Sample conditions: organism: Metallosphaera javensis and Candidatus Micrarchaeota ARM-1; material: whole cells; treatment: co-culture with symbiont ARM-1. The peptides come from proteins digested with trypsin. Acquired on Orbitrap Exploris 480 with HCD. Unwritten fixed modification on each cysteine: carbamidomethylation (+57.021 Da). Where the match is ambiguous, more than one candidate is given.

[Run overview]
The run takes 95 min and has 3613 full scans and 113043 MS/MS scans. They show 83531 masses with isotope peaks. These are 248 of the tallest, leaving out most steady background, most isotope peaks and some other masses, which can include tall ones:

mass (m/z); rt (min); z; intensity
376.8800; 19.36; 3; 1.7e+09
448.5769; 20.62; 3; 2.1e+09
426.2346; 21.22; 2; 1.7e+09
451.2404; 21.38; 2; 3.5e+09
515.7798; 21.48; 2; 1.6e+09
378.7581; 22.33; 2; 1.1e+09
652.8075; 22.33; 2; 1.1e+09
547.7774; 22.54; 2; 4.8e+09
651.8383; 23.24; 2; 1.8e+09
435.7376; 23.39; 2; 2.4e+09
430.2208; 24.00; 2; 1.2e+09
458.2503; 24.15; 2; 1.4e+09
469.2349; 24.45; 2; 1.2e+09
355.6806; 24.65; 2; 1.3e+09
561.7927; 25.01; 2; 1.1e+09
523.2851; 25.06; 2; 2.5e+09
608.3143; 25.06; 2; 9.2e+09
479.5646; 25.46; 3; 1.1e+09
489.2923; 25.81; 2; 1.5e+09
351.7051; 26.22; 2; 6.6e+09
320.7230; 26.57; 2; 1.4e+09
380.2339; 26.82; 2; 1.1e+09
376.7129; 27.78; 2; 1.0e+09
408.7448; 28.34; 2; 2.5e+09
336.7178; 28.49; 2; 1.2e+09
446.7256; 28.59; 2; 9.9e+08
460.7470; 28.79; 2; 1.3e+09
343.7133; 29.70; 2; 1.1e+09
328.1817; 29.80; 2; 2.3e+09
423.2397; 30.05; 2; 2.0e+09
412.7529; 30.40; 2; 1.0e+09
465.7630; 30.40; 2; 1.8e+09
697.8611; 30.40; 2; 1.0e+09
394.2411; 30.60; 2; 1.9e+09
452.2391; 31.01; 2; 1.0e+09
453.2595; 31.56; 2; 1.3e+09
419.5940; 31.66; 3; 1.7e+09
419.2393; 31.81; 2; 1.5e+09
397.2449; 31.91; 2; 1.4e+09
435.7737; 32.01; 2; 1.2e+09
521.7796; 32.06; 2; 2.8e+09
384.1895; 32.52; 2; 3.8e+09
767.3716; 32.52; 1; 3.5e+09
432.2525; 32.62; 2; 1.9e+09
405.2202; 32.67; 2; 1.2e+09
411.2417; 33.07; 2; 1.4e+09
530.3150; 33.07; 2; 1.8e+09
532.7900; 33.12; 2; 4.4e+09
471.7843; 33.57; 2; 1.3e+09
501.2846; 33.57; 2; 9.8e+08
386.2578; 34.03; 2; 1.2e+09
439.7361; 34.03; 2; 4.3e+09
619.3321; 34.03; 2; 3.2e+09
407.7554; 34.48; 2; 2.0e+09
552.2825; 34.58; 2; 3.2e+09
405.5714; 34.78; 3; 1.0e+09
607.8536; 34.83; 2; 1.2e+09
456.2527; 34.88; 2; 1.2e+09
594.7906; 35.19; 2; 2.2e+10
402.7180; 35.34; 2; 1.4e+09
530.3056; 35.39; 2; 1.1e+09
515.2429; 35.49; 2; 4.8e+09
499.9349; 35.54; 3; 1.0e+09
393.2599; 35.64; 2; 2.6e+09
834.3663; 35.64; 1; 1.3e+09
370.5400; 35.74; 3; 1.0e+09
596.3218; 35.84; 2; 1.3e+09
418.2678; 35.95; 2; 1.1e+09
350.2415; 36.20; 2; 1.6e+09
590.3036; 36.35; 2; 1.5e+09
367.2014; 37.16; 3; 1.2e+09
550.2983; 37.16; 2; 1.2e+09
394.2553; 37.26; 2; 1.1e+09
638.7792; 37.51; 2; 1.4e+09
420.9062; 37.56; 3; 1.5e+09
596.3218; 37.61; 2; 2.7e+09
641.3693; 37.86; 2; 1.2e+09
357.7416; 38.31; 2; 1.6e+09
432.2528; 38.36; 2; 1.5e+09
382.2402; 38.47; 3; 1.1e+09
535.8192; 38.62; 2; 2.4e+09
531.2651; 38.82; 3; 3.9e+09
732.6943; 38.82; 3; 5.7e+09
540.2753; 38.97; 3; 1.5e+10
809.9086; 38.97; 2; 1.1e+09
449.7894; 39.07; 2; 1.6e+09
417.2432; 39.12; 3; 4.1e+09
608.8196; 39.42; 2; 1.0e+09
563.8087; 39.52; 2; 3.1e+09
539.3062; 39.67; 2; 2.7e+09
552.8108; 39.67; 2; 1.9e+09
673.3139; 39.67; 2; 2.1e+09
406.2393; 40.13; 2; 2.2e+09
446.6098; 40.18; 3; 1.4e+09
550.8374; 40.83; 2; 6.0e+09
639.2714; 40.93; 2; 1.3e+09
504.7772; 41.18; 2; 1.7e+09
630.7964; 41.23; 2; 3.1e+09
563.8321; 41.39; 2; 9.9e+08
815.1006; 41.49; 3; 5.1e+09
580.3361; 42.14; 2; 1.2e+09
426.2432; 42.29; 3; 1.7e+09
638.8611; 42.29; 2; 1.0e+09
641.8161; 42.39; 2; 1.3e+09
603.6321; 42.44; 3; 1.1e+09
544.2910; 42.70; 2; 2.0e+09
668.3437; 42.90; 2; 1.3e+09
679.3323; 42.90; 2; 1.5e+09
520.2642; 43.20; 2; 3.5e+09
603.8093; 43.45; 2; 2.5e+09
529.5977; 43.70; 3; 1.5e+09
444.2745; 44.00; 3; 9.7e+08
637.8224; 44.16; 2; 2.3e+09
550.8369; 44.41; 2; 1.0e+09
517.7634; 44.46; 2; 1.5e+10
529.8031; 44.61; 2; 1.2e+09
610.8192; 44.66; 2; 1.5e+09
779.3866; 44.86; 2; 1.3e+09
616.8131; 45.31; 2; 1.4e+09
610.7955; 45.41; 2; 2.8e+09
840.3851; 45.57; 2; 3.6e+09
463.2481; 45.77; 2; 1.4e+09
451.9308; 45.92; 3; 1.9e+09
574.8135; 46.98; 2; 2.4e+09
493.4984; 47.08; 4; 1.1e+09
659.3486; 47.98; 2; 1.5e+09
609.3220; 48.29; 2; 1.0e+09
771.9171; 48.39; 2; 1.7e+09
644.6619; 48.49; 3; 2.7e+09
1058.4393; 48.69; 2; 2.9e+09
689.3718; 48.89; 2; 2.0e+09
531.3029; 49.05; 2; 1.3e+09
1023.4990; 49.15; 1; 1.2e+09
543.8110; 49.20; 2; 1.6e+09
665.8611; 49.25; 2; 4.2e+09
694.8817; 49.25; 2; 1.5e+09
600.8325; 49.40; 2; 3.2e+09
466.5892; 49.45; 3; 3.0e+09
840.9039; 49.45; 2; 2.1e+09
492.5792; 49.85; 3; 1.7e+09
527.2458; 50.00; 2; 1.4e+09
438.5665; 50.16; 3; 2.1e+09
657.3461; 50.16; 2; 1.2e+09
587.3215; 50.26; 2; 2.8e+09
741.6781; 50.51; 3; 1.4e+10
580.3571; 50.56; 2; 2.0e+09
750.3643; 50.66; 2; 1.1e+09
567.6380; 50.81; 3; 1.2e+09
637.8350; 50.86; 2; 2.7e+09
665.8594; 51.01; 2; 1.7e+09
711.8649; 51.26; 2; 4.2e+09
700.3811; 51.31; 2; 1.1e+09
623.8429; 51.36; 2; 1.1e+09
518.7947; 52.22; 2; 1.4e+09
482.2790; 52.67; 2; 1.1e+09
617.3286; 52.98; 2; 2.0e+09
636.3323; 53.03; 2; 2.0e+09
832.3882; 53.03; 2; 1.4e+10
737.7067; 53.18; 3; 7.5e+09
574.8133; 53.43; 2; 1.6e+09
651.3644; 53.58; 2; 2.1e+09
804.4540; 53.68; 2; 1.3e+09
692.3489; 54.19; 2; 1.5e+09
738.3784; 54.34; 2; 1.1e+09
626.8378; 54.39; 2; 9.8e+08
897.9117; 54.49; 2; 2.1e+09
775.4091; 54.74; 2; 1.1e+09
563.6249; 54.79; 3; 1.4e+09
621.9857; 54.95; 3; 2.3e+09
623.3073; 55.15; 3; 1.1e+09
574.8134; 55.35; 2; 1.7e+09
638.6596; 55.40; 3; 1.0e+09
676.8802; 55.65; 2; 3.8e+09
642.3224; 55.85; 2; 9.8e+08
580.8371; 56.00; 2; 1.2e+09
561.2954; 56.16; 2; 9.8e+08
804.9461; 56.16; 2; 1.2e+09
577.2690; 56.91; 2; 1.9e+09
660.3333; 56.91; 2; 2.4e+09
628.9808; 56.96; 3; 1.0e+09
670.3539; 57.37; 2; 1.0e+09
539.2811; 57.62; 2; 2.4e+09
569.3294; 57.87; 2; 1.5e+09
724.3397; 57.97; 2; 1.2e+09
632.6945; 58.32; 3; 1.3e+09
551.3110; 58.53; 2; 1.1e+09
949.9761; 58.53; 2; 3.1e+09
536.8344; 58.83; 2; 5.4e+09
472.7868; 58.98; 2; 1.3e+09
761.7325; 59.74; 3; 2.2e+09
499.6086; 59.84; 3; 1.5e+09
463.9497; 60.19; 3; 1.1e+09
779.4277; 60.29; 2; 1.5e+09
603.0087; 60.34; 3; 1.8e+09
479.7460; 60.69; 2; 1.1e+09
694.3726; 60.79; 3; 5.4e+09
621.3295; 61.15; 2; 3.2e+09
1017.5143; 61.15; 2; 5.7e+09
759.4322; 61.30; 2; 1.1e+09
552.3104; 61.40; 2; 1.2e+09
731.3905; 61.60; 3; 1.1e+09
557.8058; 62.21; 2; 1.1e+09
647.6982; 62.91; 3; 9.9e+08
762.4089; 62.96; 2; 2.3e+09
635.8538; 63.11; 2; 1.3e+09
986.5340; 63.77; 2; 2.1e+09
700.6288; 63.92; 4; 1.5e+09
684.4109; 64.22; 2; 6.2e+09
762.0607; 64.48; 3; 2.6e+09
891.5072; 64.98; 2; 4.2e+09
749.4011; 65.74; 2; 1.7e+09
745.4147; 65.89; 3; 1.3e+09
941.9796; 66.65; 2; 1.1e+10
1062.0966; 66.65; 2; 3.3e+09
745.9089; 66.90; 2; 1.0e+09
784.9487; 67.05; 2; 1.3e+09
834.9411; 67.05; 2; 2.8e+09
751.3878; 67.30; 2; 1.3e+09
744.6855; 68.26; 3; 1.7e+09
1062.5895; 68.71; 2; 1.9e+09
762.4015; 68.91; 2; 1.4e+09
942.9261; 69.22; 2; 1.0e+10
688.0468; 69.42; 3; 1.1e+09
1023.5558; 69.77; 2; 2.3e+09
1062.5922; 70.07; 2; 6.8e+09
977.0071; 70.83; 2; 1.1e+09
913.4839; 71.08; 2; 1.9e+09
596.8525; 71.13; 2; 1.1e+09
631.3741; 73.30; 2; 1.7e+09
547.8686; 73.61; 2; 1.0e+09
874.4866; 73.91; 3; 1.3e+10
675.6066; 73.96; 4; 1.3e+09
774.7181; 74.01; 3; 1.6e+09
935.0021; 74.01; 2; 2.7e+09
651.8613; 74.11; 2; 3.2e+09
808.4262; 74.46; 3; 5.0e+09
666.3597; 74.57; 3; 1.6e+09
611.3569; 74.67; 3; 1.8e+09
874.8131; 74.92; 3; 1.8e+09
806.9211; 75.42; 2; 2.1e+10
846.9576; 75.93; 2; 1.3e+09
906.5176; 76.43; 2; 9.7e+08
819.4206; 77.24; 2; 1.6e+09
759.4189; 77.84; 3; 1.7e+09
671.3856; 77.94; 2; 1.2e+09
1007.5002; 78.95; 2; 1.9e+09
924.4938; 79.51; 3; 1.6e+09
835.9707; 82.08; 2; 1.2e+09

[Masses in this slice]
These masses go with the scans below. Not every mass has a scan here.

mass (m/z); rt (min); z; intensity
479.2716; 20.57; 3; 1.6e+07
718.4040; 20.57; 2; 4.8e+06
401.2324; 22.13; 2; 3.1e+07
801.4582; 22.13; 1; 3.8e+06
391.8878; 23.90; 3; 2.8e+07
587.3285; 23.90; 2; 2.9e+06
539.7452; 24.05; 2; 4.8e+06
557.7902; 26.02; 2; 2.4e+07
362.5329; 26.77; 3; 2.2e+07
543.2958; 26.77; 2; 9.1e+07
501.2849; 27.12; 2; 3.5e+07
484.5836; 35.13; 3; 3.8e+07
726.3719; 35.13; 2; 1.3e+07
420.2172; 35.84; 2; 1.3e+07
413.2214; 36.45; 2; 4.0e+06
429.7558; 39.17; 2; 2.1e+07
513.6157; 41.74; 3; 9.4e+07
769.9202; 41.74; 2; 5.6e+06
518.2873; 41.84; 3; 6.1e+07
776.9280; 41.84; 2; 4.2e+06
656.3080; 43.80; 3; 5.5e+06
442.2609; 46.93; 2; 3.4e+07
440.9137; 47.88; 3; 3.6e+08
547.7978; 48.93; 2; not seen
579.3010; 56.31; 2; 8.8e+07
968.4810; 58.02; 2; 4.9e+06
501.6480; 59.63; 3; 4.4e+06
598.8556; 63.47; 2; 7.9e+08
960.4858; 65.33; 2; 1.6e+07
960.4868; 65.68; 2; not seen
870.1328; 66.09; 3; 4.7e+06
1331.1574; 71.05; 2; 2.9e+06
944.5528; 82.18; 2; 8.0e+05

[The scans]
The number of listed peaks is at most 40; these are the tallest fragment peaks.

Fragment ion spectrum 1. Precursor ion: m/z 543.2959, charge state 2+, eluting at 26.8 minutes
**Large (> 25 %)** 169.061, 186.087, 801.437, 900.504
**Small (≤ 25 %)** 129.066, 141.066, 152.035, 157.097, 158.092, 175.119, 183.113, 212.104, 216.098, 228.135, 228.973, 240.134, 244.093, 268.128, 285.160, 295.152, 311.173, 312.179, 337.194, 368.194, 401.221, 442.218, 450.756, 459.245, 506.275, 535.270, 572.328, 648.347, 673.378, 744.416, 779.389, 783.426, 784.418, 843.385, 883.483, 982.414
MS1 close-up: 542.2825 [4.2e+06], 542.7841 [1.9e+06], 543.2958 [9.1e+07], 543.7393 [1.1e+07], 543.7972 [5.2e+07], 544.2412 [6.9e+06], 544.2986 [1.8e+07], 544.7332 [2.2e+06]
Fragment matches:
b2 186.087
y7 801.437
y8 900.504
b2-17 169.061
y5 673.378
y1 175.119
y3 459.245
y6 744.416
GA internal 129.066
y4 572.328
y2 312.179
y8^2 450.756
y7^2 401.221
a2 158.092
y7-17 784.418
y2-17 295.152
y7-18 783.426
y5^2 337.194
y9-17^2 506.275
y8-17 883.483
b3-17 268.128
VG internal 157.097
y3-17 442.218
QV internal 228.135
Peptide candidates: {"GQVGATIFHR": "high, 99%"}

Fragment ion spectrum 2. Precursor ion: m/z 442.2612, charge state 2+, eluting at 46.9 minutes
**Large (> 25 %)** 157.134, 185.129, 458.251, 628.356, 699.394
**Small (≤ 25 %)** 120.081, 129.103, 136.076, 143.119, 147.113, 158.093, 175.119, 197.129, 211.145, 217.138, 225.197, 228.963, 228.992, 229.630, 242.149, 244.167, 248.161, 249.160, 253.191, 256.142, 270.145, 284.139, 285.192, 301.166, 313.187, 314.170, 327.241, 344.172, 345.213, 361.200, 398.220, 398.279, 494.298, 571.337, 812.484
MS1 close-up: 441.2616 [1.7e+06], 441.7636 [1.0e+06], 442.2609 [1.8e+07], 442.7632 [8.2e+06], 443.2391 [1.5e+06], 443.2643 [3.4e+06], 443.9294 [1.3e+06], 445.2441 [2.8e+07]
Fragment matches:
y6 699.394
a2 157.134
y3 458.251
b2 185.129
y5 628.356
y1 175.119
b4 313.187
LAG internal 242.149
PW internal 284.139
y4 571.337
y2-17 344.172
PW-28 internal 256.142
a4 285.192
y7 812.484
y2 361.200
y1-17 158.093
IP internal 211.145
Peptide candidates: {"ALAGIPWR": "high, 99%"}

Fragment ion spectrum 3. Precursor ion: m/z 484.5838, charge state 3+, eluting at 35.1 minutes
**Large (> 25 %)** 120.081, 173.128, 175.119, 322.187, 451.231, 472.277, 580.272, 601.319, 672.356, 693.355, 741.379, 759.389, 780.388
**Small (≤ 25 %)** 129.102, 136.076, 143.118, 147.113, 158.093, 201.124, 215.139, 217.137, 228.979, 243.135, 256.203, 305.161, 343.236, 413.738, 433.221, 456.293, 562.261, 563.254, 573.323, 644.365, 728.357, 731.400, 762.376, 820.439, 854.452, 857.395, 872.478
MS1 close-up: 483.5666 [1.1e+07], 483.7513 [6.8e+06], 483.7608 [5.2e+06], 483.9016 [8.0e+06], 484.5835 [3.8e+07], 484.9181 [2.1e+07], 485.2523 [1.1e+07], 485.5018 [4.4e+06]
Fragment matches:
y4 580.272
b5 601.319
y2 322.187
y3 451.231
y5 693.355
b7-18 741.379
b6 672.356
F immonium 120.081
y6 780.388
y1 175.119
b7 759.389
LS-28 internal 173.128
b4 472.277
LS internal 201.124
y4-18 562.261
a6 644.365
y1-17 158.093
LE-28 internal 215.139
a5 573.323
LE internal 243.135
y2-17 305.161
b2 256.203
y6-18 762.376
b3 343.236
y3-18 433.221
b8 872.478
Peptide candidates: {"K(+14.02)LSEEASLEEFR": "fairly high, 90%"}

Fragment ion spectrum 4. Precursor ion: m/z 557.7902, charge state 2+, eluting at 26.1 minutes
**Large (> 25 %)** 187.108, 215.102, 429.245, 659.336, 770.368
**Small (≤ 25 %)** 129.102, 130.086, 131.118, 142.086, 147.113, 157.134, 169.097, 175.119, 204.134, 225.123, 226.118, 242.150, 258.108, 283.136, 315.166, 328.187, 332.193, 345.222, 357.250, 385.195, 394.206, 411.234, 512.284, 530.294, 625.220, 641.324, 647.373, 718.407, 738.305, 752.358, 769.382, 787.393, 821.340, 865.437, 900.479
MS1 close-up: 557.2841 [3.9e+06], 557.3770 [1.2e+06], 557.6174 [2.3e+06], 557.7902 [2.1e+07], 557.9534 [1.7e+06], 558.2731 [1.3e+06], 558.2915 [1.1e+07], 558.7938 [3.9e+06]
Fragment matches:
a2 187.108
y4 429.245
b2 215.102
y6 659.336
y7-17 770.368
y5 530.294
y7 787.393
y8 900.479
LQ internal 242.150
PQ internal 226.118
y1-18 129.102
y2 204.134
y6-18 641.324
y7-18^2 385.195
y1 147.113
y7-18 769.382
b3 328.187
y4-18 411.234
QE internal 258.108
y3-17 315.166
y3 332.193
y5-18 512.284
y1-17 130.086
Peptide candidates: {"DVLQETPQGK": "high, 99%"}

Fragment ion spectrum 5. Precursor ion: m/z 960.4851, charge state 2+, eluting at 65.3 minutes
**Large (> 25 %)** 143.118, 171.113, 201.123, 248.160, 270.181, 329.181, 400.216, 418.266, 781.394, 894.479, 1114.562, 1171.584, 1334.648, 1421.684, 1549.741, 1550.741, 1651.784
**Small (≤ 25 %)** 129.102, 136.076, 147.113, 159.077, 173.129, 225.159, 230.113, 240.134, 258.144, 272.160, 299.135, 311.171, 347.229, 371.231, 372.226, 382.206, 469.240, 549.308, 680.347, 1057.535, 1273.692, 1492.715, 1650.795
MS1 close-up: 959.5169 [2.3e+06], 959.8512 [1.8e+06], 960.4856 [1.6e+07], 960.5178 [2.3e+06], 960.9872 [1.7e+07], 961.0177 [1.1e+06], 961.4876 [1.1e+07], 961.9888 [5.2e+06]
Fragment matches:
b2 171.113
y11 1171.584
y13 1421.684
y12 1334.648
a2 143.118
y15 iso1 1550.741
y2 248.160
y7 781.394
y15 1549.741
VT internal 201.123
AVTG internal 329.181
b3 270.181
y10 1114.562
y4 418.266
y8 894.479
y5 549.308
y16 1650.795
y6 680.347
TG internal 159.077
TGA internal 230.113
AVT internal 272.160
y3 347.229
y14 1492.715
VTG-18 internal 240.134
Y immonium 136.076
y1-18 129.102
b4 371.231
y1 147.113
VTG internal 258.144
y9 1057.535
VT-28 internal 173.129
Peptide candidates: {"VAVTGASYGGYLTMMAVTK": "high, 99%"}

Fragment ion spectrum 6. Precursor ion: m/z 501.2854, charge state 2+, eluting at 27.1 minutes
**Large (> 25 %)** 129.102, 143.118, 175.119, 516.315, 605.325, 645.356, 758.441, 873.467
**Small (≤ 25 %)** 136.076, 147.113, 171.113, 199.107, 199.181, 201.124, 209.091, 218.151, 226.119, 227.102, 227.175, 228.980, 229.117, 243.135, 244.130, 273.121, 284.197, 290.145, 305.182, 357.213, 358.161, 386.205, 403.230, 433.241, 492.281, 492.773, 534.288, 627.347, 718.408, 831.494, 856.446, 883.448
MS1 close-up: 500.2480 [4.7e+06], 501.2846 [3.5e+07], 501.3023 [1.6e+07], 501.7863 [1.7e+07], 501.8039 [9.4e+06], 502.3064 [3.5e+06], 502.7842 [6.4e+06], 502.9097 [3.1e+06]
Fragment matches:
y7 873.467
y6 758.441
y1 175.119
y5 645.356
y4 516.315
parent-17^2 492.773
y3 403.230
b2 244.130
II-28 internal 199.181
b2-18 226.119
b2-17 227.102
DLE internal 358.161
b3 357.213
y5-18 627.347
II internal 227.175
y2 290.145
DL internal 229.117
y2-17 273.121
y7-17 856.446
DL-28 internal 201.124
parent-18^2 492.281
LE internal 243.135
y3-17 386.205
Peptide candidates: {"KDLEIIDR": "high, 99%"}

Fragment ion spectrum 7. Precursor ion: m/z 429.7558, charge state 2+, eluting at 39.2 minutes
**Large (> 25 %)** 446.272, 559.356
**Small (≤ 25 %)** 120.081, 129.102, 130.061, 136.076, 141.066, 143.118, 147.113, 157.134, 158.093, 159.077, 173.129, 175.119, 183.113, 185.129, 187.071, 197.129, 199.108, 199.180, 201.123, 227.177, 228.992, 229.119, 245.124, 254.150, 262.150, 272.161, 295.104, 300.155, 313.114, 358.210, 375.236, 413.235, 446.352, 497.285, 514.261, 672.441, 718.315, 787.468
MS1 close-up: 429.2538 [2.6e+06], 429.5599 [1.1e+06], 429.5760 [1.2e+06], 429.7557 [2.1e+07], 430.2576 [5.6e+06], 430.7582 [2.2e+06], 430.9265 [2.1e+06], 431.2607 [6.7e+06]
Fragment matches:
y4 446.272
y5 559.356
y6 672.441
y3 375.236
y1 175.119
IL-28 internal 199.180
b3 300.155
b2 187.071
IS internal 201.123
y2-17 245.124
a2 159.077
y2 262.150
IL internal 227.177
y7 787.468
LA-28 internal 157.134
a3 272.161
LA internal 185.129
y3-17 358.210
DI internal 229.119
IS-28 internal 173.129
y1-17 158.093
IS-18 internal 183.113
b4 413.235
Peptide candidates: {"ADILAISR": "high, 99%"}

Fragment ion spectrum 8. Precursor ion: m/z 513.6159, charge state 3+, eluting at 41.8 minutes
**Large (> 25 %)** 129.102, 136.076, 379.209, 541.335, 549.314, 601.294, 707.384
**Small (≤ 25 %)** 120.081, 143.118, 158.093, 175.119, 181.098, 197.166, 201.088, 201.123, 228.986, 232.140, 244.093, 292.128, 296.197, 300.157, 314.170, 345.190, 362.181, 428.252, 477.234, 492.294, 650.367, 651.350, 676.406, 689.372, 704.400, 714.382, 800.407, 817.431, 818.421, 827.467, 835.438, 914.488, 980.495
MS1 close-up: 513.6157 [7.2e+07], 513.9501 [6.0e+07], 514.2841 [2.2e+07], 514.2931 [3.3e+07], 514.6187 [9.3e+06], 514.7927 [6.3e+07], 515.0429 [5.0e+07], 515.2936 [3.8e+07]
Fragment matches:
Y immonium 136.076
y7 707.384
y5 549.314
b5 541.335
y3 379.209
y7-18 689.372
b6 704.400
y1 175.119
y8-17 818.421
y6 650.367
y2 232.140
y4 492.294
y8-18 817.431
F immonium 120.081
y3-17 362.181
y8 835.438
b4 428.252
YQ internal 292.128
AEI internal 314.170
y9-18 980.495
a6 676.406
y1-17 158.093
y7-18^2 345.190
VAE internal 300.157
AE internal 201.088
AEIY internal 477.234
Peptide candidates: {"KVAEIYQGTGIFGR": "high, 99%"}

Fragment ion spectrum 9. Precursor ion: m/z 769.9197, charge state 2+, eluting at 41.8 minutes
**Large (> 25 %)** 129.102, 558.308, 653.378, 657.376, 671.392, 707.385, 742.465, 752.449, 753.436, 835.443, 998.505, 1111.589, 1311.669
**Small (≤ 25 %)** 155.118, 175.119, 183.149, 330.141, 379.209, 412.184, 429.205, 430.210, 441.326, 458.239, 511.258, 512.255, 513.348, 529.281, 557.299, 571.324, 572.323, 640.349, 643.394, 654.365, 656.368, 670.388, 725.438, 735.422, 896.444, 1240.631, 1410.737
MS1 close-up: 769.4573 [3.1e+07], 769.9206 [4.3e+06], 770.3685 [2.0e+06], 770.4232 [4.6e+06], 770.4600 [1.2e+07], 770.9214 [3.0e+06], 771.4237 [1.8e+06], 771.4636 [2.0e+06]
The same neutral mass as scan 8, at another charge and at about the same time. Recurring here: scan 8's y1, y3, y7 and y8.
Fragment matches:
y9 998.505
y12 1311.669
y10 1111.589
y7 707.385
y8 835.443
y11 1240.631
y13 1410.737
y3 379.209
y1 175.119
Peptide candidates: {"KVAEIYQGTGIFGR": "high, 99%"}

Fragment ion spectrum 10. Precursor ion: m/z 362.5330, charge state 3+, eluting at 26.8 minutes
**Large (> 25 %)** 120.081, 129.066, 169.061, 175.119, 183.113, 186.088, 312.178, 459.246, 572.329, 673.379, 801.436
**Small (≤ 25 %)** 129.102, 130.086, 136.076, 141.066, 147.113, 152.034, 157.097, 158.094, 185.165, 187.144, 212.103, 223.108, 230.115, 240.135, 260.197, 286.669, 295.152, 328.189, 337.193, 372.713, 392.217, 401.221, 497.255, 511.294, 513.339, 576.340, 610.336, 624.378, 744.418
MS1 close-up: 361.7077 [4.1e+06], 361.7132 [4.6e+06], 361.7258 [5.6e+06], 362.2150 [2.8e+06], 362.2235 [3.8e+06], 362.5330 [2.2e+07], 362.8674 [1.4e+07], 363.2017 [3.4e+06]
Same neutral mass as scan 1, at another charge and at about the same time. Recurring here: scan 1's y2, y3, y4, y5, y5^2, y6, y7 and y7^2.
Fragment matches:
y3 459.246
b2 186.088
F immonium 120.081
b2-17 169.061
y5 673.379
y7 801.436
y1 175.119
y4 572.329
GA internal 129.066
y2 312.178
VG-28 internal 129.102
VG internal 157.097
y7^2 401.221
GAT internal 230.115
y5^2 337.193
y6 744.418
GAT-18 internal 212.103
y5-18^2 328.189
y7-18^2 392.217
a2 158.094
y2-17 295.152
y6^2 372.713
y4^2 286.669
Peptide candidates: {"GQVGATIFHR": "high, 99%"}

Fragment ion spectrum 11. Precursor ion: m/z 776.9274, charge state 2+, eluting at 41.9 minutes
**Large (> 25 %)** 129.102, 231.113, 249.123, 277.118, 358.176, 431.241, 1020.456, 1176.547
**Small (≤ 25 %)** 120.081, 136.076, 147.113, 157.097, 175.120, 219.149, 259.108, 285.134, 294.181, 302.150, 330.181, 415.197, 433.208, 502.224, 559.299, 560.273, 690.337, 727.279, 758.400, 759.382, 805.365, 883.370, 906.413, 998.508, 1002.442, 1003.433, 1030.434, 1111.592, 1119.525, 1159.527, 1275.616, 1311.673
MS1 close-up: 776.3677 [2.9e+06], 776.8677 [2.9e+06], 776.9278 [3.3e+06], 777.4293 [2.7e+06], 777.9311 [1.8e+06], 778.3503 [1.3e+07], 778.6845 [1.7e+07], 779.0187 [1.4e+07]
Fragment matches: nothing assigned
Peptide candidates: unassigned

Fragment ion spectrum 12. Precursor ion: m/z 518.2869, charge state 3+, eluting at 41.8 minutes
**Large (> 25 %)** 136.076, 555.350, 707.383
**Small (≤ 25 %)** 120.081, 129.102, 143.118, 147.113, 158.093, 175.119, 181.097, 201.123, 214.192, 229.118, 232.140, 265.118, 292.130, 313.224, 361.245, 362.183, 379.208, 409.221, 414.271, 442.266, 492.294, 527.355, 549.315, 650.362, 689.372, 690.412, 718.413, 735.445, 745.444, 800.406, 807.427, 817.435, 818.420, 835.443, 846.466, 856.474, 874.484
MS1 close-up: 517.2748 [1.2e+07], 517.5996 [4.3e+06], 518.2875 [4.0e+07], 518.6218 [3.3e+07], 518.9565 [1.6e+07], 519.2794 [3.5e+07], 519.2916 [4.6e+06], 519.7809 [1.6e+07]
Compared with scan 8, this peptide measures about 14.01 Da heavier. Recurring here: that scan's y1, y2, y3, y4, y5, y6, y7 and y8. Moved by the same mass: that scan's b4 to 442.266, b5 to 555.350, b6 to 718.413.
Fragment matches:
Y immonium 136.076
b5 555.350
y7 707.383
b4 442.266
y5 549.315
y3 379.208
b6 718.413
a5 527.355
y7-18 689.372
y8-17 818.420
y1 175.119
y6 650.362
y4 492.294
y8 835.443
y8-18 817.435
y2 232.140
y3-17 362.183
F immonium 120.081
b3 313.224
y1-17 158.093
y8-18^2 409.221
YQ internal 292.130
a2 214.192
a4 414.271
b7 846.466
Peptide candidates: {"K(+14.02)VAEIYQGTGIFGR": "fairly high, 85%"}

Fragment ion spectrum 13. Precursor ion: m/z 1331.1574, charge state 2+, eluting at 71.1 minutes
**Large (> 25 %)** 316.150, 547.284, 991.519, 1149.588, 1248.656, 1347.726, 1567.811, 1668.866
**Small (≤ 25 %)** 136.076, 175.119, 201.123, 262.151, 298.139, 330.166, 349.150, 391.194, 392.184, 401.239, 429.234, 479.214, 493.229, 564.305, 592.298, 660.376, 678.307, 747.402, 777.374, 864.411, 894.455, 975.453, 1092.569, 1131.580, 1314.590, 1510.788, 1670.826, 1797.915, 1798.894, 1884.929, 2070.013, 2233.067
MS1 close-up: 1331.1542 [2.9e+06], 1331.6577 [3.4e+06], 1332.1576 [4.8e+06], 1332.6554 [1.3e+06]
Fragment matches:
y9 991.519
y11 1149.588
y12 1248.656
y13 1347.726
y5 547.284
b3 316.150
y15 1567.811
y16 1668.866
y18 1884.929
y2 262.151
a4 401.239
y7 747.402
b4 429.234
y10 1092.569
y20 2070.013
y14 1510.788
y3 391.194
y17 1797.915
b3-18 298.139
b2 201.123
b7 777.374
b5 592.298
TDI internal 330.166
y1 175.119
YGQ internal 349.150
y11-18 1131.580
TDIY internal 493.229
b12 1314.590
Y immonium 136.076
b8 864.411
y21 2233.067
a5 564.305
DIY internal 392.184
Peptide candidates: {"VTDIYGQSETGYVVGTPFSLGVESR": "high, 99%"}

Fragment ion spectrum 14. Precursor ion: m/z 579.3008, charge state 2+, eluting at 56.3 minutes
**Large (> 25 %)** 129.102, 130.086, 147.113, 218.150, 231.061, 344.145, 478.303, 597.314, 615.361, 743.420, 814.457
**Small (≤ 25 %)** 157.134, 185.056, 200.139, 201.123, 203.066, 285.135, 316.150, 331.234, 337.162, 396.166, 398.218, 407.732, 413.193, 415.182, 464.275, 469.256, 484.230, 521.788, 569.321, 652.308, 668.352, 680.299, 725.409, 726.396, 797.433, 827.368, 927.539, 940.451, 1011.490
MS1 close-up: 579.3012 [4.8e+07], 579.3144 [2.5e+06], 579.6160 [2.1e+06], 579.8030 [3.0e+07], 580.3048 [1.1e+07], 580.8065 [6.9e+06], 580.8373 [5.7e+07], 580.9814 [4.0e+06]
Fragment matches:
y7 814.457
b2 231.061
y1 147.113
y5 615.361
y2 218.150
b3 344.145
y1-18 129.102
y1-17 130.086
y4 478.303
y6 743.420
a2 203.066
b7 827.368
AQHF internal 484.230
y8^2 464.275
y2-17 201.123
y7^2 407.732
y6-17 726.396
b6 680.299
y3 331.234
AQH internal 337.162
b8 940.451
HF internal 285.135
y8 927.539
b4 415.182
a3 316.150
HFLA internal 469.256
HFL internal 398.218
QHF internal 413.193
y2-18 200.139
a6 652.308
y7-17 797.433
y9^2 521.788
b9 1011.490
Peptide candidates: {"DDIAQHFLAK": "high, 99%"}

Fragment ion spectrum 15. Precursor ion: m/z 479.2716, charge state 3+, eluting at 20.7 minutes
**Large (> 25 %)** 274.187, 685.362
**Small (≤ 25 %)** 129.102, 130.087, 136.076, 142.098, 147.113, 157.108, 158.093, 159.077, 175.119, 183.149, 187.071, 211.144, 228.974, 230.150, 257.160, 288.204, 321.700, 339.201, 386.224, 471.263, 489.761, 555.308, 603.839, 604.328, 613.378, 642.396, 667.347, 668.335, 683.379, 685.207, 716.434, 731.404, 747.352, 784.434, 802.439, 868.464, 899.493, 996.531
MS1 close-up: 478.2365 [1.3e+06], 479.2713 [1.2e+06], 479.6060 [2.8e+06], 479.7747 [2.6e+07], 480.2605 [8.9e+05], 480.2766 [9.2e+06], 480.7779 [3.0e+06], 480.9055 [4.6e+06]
Fragment matches:
y1 175.119
y10^2 603.839
y6 731.404
y7 868.464
y1-18 157.108
y8-18^2 489.761
y1-17 158.093
y8 996.531
y2 288.204
y9^2 555.308
b2 230.150
Peptide candidates: {"TKPLQHSVQELR": "fairly high, 90%"}

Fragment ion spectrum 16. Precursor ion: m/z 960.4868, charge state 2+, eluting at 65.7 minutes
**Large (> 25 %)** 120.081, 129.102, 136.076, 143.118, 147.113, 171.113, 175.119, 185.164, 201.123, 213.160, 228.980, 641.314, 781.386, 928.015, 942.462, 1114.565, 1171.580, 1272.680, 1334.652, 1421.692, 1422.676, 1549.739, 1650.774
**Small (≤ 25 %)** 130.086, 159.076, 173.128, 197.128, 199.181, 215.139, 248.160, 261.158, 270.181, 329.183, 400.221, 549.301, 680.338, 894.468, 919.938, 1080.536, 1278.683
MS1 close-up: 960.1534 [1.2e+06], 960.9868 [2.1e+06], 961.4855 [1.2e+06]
The same precursor as scan 5 and at about the same time. Shared peaks include that scan's y7, y8, y10, y11, y12, y13, y15 and y16.
Fragment matches:
b2 171.113
Y immonium 136.076
y1-18 129.102
a2 143.118
y11 1171.580
y13 1421.692
y12 1334.652
VT internal 201.123
y15 1549.739
y1 147.113
y7 781.386
y16 1650.774
y10 1114.565
y8 894.468
AVTG internal 329.183
y2 248.160
y5 549.301
TG internal 159.076
LT internal 215.139
y1-17 130.086
y6 680.338
LT-18 internal 197.128
VT-28 internal 173.128
b3 270.181
Peptide candidates: {"VAVTGASYGGYLTMMAVTK": "high, 99%"}

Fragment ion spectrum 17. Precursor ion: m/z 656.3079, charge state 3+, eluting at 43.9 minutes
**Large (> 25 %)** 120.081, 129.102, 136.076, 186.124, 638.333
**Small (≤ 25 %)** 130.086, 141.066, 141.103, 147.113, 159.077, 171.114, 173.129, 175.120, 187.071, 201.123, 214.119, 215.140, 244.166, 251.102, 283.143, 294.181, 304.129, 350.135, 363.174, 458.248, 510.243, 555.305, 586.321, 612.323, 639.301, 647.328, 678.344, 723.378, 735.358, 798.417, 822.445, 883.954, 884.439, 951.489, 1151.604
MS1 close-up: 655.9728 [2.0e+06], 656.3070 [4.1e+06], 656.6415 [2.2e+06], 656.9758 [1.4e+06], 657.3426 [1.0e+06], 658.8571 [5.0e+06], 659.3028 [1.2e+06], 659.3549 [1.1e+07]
Fragment matches:
Y immonium 136.076
y1-18 129.102
F immonium 120.081
y1 147.113
SI-28 internal 173.129
y6 723.378
y8 951.489
y2 244.166
b2 187.071
SI internal 201.123
y1-17 130.086
b3 350.135
y10 1151.604
y7 822.445
a2 159.077
y5 586.321
y13^2 735.358
Peptide candidates: {"ADYFNGM(+15.99)SIEVHVENPK as its M+1 isotope": "high, 99%"}

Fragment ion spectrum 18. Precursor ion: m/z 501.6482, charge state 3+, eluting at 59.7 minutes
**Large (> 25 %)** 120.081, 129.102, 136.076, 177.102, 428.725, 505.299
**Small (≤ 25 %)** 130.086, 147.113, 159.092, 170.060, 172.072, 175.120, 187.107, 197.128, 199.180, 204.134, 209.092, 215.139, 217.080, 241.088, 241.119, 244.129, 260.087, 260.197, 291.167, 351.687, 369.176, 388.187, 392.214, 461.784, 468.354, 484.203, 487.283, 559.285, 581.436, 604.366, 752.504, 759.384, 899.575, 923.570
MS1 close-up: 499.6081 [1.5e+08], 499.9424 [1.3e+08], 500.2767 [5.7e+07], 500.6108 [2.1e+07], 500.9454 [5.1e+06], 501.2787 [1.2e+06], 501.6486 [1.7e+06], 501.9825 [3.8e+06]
Fragment matches:
F immonium 120.081
y1-18 129.102
y5 505.299
y1 147.113
y4 392.214
y3 291.167
y6 604.366
y2 204.134
y1-17 130.086
b7 752.504
y2-17 187.107
b8 899.575
b4 468.354
GN internal 172.072
b5 581.436
LT-18 internal 197.128
LT internal 215.139
y5-18 487.283
Peptide candidates: {"KLLLIGNFVLTSGK": "high, 99%"}

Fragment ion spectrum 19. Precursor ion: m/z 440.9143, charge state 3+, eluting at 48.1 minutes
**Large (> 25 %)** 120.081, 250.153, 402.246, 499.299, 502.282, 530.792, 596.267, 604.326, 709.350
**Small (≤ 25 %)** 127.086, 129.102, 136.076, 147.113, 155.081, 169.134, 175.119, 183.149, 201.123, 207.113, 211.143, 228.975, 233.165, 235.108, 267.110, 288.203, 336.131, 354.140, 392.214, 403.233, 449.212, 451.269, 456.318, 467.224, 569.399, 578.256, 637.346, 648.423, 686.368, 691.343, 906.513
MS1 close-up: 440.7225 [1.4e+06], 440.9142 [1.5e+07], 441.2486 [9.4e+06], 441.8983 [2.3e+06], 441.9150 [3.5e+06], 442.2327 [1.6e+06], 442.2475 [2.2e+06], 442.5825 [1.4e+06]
Fragment matches:
y9^2 530.792
F immonium 120.081
y10^2 604.326
y8^2 502.282
y1 175.119
a2 233.165
y5 648.423
Peptide candidates: {"IFGPEEIK(+14.02)AFR": "medium, 80%"}

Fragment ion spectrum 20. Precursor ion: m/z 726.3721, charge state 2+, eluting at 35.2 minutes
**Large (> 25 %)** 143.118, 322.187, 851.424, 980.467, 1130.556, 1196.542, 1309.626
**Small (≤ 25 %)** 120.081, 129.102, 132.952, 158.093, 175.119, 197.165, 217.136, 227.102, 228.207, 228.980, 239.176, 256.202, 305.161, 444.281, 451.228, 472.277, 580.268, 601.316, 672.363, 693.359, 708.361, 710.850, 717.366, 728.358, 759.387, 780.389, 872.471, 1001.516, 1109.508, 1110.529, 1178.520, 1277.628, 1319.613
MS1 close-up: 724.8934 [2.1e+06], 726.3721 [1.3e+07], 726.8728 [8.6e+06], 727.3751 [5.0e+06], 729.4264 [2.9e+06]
The same neutral mass as scan 3, in a different charge state and at about the same time. The peaks in common include scan 3's b7, b8, y1, y2, y3, y4, y5 and y6.
Fragment matches:
y10 1196.542
y11 1309.626
y2 322.187
y8 980.467
y7 851.424
b10 1130.556
parent-18^2 717.366
y1 175.119
y9 1109.508
b9 1001.516
y6 780.389
b2 256.202
y3 451.228
b5 601.316
b4 472.277
F immonium 120.081
a2 228.207
b2-17 239.176
b8 872.471
b7 759.387
y2-17 305.161
y10-18 1178.520
y1-17 158.093
b6 672.363
y4 580.268
y5 693.359
b11 1277.628
a4 444.281
Peptide candidates: {"K(+14.02)LSEEASLEEFR": "fairly high, 90%"}

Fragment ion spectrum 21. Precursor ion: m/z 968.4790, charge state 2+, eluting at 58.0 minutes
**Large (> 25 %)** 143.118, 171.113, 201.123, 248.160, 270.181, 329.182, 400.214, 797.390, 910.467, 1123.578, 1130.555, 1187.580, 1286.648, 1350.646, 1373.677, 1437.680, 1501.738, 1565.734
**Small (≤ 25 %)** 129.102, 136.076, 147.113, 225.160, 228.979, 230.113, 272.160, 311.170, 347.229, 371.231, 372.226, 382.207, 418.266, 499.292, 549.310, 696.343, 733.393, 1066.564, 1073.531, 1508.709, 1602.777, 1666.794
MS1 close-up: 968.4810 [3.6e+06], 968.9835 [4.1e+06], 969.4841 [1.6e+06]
Compared with scan 16, the neutral mass is about 15.98 Da heavier. Recurring here: scan 16's b2, b3, y1, y2 and y5. Shifted by that mass: that scan's y8 to 910.467, y10 to 1130.555, y11 to 1187.580, y12 to 1350.646, y13 to 1437.680.
Fragment matches:
b2 171.113
y11 1187.580
y13 1437.680
y11-64 1123.578
y12 1350.646
y13-64 1373.677
y15 1565.734
y10 1130.555
y2 248.160
AVTG internal 329.182
b3 270.181
a2 143.118
y12-64 1286.648
VT internal 201.123
y7 797.390
y8 910.467
y15-64 1501.738
TGA internal 230.113
y16 1666.794
Y immonium 136.076
b4 371.231
y1-18 129.102
y1 147.113
y4 418.266
y5 549.310
y16-64 1602.777
y3 347.229
y10-64 1066.564
y6 696.343
y14 1508.709
y7-64 733.393
b6 499.292
AVT internal 272.160
y9 1073.531
Peptide candidates: {"VAVTGASYGGYLTM(+15.99)MAVTK": "fairly high, 90%", "VAVTGASYGGYLTMM(+15.99)AVTK": "very low, 5%"}

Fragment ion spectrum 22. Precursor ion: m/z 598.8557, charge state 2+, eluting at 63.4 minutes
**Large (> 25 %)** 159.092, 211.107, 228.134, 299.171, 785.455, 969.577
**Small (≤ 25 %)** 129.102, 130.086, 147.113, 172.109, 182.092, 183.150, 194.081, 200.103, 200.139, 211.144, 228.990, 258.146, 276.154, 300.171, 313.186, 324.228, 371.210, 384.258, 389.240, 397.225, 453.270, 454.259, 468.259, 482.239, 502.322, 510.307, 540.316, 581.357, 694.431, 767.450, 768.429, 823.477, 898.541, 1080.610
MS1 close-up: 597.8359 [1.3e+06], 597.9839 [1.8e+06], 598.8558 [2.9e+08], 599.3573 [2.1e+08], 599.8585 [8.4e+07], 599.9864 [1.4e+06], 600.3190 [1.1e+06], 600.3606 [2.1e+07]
Fragment matches:
b2 228.134
y8 969.577
b3 299.171
y6 785.455
W immonium 159.092
b2-17 211.107
y7 898.541
y3 389.240
PLLE internal 453.270
PL internal 211.144
y9-18^2 540.316
PLL internal 324.228
y2 276.154
y9-17 1080.610
y1 147.113
LW internal 300.171
LWP internal 397.225
QA internal 200.103
ALWP internal 468.259
a2 200.139
y2-18 258.146
QAL internal 313.186
ALW internal 371.210
PL-28 internal 183.150
y4 502.322
LWPL internal 510.307
y6-17 768.429
QA-28 internal 172.109
y6-18 767.450
y1-18 129.102
y1-17 130.086
Peptide candidates: {"VQALWPLLEK": "high, 99%"}

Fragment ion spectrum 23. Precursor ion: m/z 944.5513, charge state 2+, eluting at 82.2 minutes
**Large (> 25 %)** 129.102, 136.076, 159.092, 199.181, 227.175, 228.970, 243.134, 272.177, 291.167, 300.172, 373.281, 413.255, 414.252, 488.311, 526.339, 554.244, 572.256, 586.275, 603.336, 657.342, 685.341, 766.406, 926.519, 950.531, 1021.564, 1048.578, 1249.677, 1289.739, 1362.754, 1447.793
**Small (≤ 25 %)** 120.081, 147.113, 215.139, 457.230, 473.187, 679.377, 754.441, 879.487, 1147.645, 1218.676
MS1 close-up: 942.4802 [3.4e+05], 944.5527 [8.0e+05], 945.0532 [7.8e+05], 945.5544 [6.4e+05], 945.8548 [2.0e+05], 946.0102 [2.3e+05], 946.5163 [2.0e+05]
Fragment matches:
W immonium 159.092
b3 413.255
y11 1021.564
y8 766.406
y1-18 129.102
y10 950.531
IW internal 300.172
IW-28 internal 272.177
a2 199.181
b2 227.175
y14 1362.754
y13 1249.677
b4 526.339
y3 291.167
y1 147.113
y7 679.377
F immonium 120.081
y9 879.487
b6 754.441
Peptide candidates: {"IIWLLDLAALSGAFLSGK": "high, 99%"}

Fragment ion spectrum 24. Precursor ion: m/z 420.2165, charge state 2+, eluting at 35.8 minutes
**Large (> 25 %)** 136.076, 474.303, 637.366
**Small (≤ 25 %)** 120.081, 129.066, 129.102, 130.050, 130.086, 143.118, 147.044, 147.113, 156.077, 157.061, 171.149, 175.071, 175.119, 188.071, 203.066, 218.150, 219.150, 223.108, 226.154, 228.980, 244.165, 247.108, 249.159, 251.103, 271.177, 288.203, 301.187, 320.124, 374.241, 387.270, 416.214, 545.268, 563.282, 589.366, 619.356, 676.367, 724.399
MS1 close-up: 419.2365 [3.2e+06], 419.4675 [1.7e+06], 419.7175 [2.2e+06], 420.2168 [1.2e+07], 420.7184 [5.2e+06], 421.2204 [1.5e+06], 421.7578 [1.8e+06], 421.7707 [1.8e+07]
Fragment matches:
Y immonium 136.076
y5 563.282
y3 301.187
a2 249.159
F immonium 120.081
y6 676.367
y1-18 129.102
y1 147.113
y4 416.214
y2 244.165
FDG internal 320.124
y2-18 226.154
y5-18 545.268
y1-17 130.086
Peptide candidates: {"YLFDGPK": "high, 98%"}

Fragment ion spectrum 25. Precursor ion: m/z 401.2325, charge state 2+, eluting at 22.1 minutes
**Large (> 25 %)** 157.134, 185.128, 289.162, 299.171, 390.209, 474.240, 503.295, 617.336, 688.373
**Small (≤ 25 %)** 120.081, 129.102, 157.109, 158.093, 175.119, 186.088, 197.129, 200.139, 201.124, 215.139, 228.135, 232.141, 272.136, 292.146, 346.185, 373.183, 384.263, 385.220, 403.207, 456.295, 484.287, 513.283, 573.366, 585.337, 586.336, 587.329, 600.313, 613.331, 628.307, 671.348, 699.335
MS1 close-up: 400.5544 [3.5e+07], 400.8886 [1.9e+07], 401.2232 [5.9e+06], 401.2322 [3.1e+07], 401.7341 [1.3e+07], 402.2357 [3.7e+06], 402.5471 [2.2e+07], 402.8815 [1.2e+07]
Fragment matches:
y6 617.336
y4 390.209
a2 157.134
y7 688.373
b2 185.128
y5 503.295
y3 289.162
b3 299.171
NI-28 internal 200.139
y7-17 671.348
y6-17 600.313
y1 175.119
y4-17 373.183
AN internal 186.088
y1-17 158.093
y3-17 272.136
NI internal 228.135
IT-18 internal 197.129
y1-18 157.109
y2 232.141
IT internal 215.139
Peptide candidates: {"LANITGGR": "high, 99%"}
Further peaks fit a co-eluting peptide: RVEVEIANNR, charge 3, m/z 400.55; its peaks: b3 385.220, y3 403.207, y4 474.240, b4 484.287, y5 587.329, b5 613.331

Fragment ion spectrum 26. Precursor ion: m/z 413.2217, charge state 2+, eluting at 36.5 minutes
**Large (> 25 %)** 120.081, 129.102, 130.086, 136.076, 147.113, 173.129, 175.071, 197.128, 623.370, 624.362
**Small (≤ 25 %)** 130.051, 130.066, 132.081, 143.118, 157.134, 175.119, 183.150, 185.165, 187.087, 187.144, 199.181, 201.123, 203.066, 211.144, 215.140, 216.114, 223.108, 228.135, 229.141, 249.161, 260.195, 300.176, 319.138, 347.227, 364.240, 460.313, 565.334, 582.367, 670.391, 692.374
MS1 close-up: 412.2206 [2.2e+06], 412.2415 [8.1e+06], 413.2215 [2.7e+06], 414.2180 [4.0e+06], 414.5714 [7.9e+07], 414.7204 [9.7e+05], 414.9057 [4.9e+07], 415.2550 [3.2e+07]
Fragment matches:
Y immonium 136.076
y1-18 129.102
y1 147.113
y1-17 130.086
y5 623.370
a2 175.071
y3 347.227
y4 460.313
y2 260.195
b2 203.066
Peptide candidates: {"DSYLSIK": "medium, 75%", "DSYISIK": "very low, 20%"}

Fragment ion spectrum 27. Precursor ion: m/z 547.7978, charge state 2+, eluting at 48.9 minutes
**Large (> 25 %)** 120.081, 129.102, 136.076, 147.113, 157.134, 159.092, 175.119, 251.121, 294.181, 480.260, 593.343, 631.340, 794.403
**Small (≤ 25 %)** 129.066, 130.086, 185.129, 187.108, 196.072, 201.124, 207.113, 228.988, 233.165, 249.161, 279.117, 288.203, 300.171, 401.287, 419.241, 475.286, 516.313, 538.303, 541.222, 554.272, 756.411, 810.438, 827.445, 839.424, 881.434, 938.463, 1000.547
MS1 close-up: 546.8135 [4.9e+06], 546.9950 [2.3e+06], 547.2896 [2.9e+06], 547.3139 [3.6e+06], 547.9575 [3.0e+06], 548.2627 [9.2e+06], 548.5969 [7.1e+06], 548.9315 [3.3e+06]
Fragment matches:
F immonium 120.081
a2 129.102
y2 294.181
y1 147.113
y7 839.424
y1-17 130.086
y4 538.303
Peptide candidates: {"VGVTEAPFFK": "medium, 80%"}

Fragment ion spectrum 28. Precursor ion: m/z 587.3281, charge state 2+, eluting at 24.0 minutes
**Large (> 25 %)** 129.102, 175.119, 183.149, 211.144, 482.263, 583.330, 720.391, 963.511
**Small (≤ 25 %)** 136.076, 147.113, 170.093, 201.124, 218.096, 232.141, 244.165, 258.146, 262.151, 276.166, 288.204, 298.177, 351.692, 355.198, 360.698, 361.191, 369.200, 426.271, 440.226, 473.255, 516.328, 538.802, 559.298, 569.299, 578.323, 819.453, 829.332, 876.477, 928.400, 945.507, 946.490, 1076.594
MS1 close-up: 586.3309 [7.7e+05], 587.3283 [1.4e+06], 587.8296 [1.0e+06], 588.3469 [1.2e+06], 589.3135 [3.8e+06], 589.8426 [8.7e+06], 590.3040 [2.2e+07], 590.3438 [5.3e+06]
Fragment matches:
y9 963.511
a2 183.149
y6 720.391
y9^2 482.263
y5 583.330
y1 175.119
b2 211.144
y8 876.477
y10^2 538.802
parent-18^2 578.323
y6^2 360.698
y10 1076.594
y3 369.200
y2 232.141
b4 355.198
y9-18^2 473.255
y9-17 946.490
y9-18 945.507
b3 298.177
y6-18^2 351.692
y7 819.453
ISG internal 258.146
IS internal 201.124
Peptide candidates: {"PISGVHTLHGR": "high, 99%"}

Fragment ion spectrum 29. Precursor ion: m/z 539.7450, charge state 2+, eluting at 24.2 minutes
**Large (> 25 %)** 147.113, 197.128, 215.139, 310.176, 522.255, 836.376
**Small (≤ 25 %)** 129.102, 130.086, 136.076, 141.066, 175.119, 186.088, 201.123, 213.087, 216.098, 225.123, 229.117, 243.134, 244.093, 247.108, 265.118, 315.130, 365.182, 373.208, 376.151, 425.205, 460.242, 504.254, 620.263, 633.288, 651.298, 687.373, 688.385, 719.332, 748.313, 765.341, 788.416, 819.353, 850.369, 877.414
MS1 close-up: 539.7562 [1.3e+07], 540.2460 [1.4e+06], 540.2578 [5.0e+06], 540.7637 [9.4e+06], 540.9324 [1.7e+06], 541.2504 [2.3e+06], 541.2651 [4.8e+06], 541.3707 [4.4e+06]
Fragment matches:
y6 620.263
a2 201.123
y1 175.119
y7 719.332
b2 229.117
y8 850.369
Peptide candidates: {"EVMVGDDTGR": "fairly high, 90%"}

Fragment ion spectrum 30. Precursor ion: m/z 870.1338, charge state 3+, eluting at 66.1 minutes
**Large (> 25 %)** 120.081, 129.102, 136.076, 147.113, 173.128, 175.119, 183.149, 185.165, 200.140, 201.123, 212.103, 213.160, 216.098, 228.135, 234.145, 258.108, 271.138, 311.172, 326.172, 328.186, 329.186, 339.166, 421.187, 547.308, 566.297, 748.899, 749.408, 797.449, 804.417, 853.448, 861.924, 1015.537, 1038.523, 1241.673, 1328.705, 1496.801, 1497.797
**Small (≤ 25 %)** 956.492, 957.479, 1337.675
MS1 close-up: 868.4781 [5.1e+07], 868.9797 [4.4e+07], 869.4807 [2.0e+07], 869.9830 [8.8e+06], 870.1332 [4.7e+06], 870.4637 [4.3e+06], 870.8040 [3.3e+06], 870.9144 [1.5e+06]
Fragment matches:
y14 iso1 1497.797
y1-18 129.102
y14 1496.801
y2 234.145
y14^2 748.899
y7 797.449
b3 258.108
y1 147.113
b6-18 566.297
AGV internal 228.135
y11 1241.673
y15-17^2 804.417
y5 547.308
GVN internal 271.138
b4-18 339.166
y12 1328.705
Peptide candidates: {"EAGVNIISLSQPASETTIHIVVDSK": "fairly high, 90%"}

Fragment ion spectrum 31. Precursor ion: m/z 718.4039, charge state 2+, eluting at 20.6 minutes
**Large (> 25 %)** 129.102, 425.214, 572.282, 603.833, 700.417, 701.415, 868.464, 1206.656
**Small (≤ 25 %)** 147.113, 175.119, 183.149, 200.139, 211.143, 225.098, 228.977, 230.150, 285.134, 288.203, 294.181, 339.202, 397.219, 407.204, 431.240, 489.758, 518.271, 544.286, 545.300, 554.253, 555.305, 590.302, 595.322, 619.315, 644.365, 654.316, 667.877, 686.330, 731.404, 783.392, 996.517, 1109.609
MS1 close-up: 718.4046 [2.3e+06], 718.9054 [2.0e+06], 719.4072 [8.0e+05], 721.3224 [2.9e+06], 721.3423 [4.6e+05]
The same neutral mass as scan 15, at another charge and at about the same time. Shared peaks include that scan's b2, y1, y2, y6, y7, y8, y9^2 and y10^2.
Fragment matches:
y10^2 603.833
y10 1206.656
y7 868.464
y6 731.404
y8 996.517
HS internal 225.098
PLQ internal 339.202
y2 288.203
y8-18^2 489.758
PL-28 internal 183.149
y1 175.119
y10-17^2 595.322
y11^2 667.877
y9 1109.609
PL internal 211.143
y9^2 555.305
b2 230.150
y5 644.365
y4 545.300
Peptide candidates: {"TKPLQHSVQELR": "high, 99%"}

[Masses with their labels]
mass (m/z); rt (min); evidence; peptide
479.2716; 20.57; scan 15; TKPLQHSVQELR
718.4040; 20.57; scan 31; TKPLQHSVQELR
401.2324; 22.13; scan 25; LANITGGR
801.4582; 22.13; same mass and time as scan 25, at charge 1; LANITGGR
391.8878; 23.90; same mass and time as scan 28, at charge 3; PISGVHTLHGR
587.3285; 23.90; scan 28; PISGVHTLHGR
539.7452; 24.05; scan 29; EVMVGDDTGR
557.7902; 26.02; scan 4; DVLQETPQGK
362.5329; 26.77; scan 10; GQVGATIFHR
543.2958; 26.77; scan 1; GQVGATIFHR
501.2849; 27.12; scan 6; KDLEIIDR
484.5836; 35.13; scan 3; K(+14.02)LSEEASLEEFR
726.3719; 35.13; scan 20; K(+14.02)LSEEASLEEFR
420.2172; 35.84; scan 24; YLFDGPK
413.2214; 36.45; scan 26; DSYLSIK (I or L uncertain)
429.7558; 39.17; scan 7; ADILAISR
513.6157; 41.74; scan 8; KVAEIYQGTGIFGR
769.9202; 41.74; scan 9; KVAEIYQGTGIFGR
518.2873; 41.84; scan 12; K(+14.02)VAEIYQGTGIFGR
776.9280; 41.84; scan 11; unlabelled
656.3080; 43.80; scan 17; ADYFNGM(+15.99)SIEVHVENPK as its M+1 isotope
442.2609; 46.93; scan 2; ALAGIPWR
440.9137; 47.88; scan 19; IFGPEEIK(+14.02)AFR (uncertain)
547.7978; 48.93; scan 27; VGVTEAPFFK (uncertain)
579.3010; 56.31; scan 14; DDIAQHFLAK
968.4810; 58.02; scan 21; VAVTGASYGGYLTM(+15.99)MAVTK (site uncertain)
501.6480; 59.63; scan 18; KLLLIGNFVLTSGK
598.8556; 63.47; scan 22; VQALWPLLEK
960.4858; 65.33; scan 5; VAVTGASYGGYLTMMAVTK
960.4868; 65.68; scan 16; VAVTGASYGGYLTMMAVTK
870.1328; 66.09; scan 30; EAGVNIISLSQPASETTIHIVVDSK
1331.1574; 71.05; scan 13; VTDIYGQSETGYVVGTPFSLGVESR
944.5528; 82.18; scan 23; IIWLLDLAALSGAFLSGK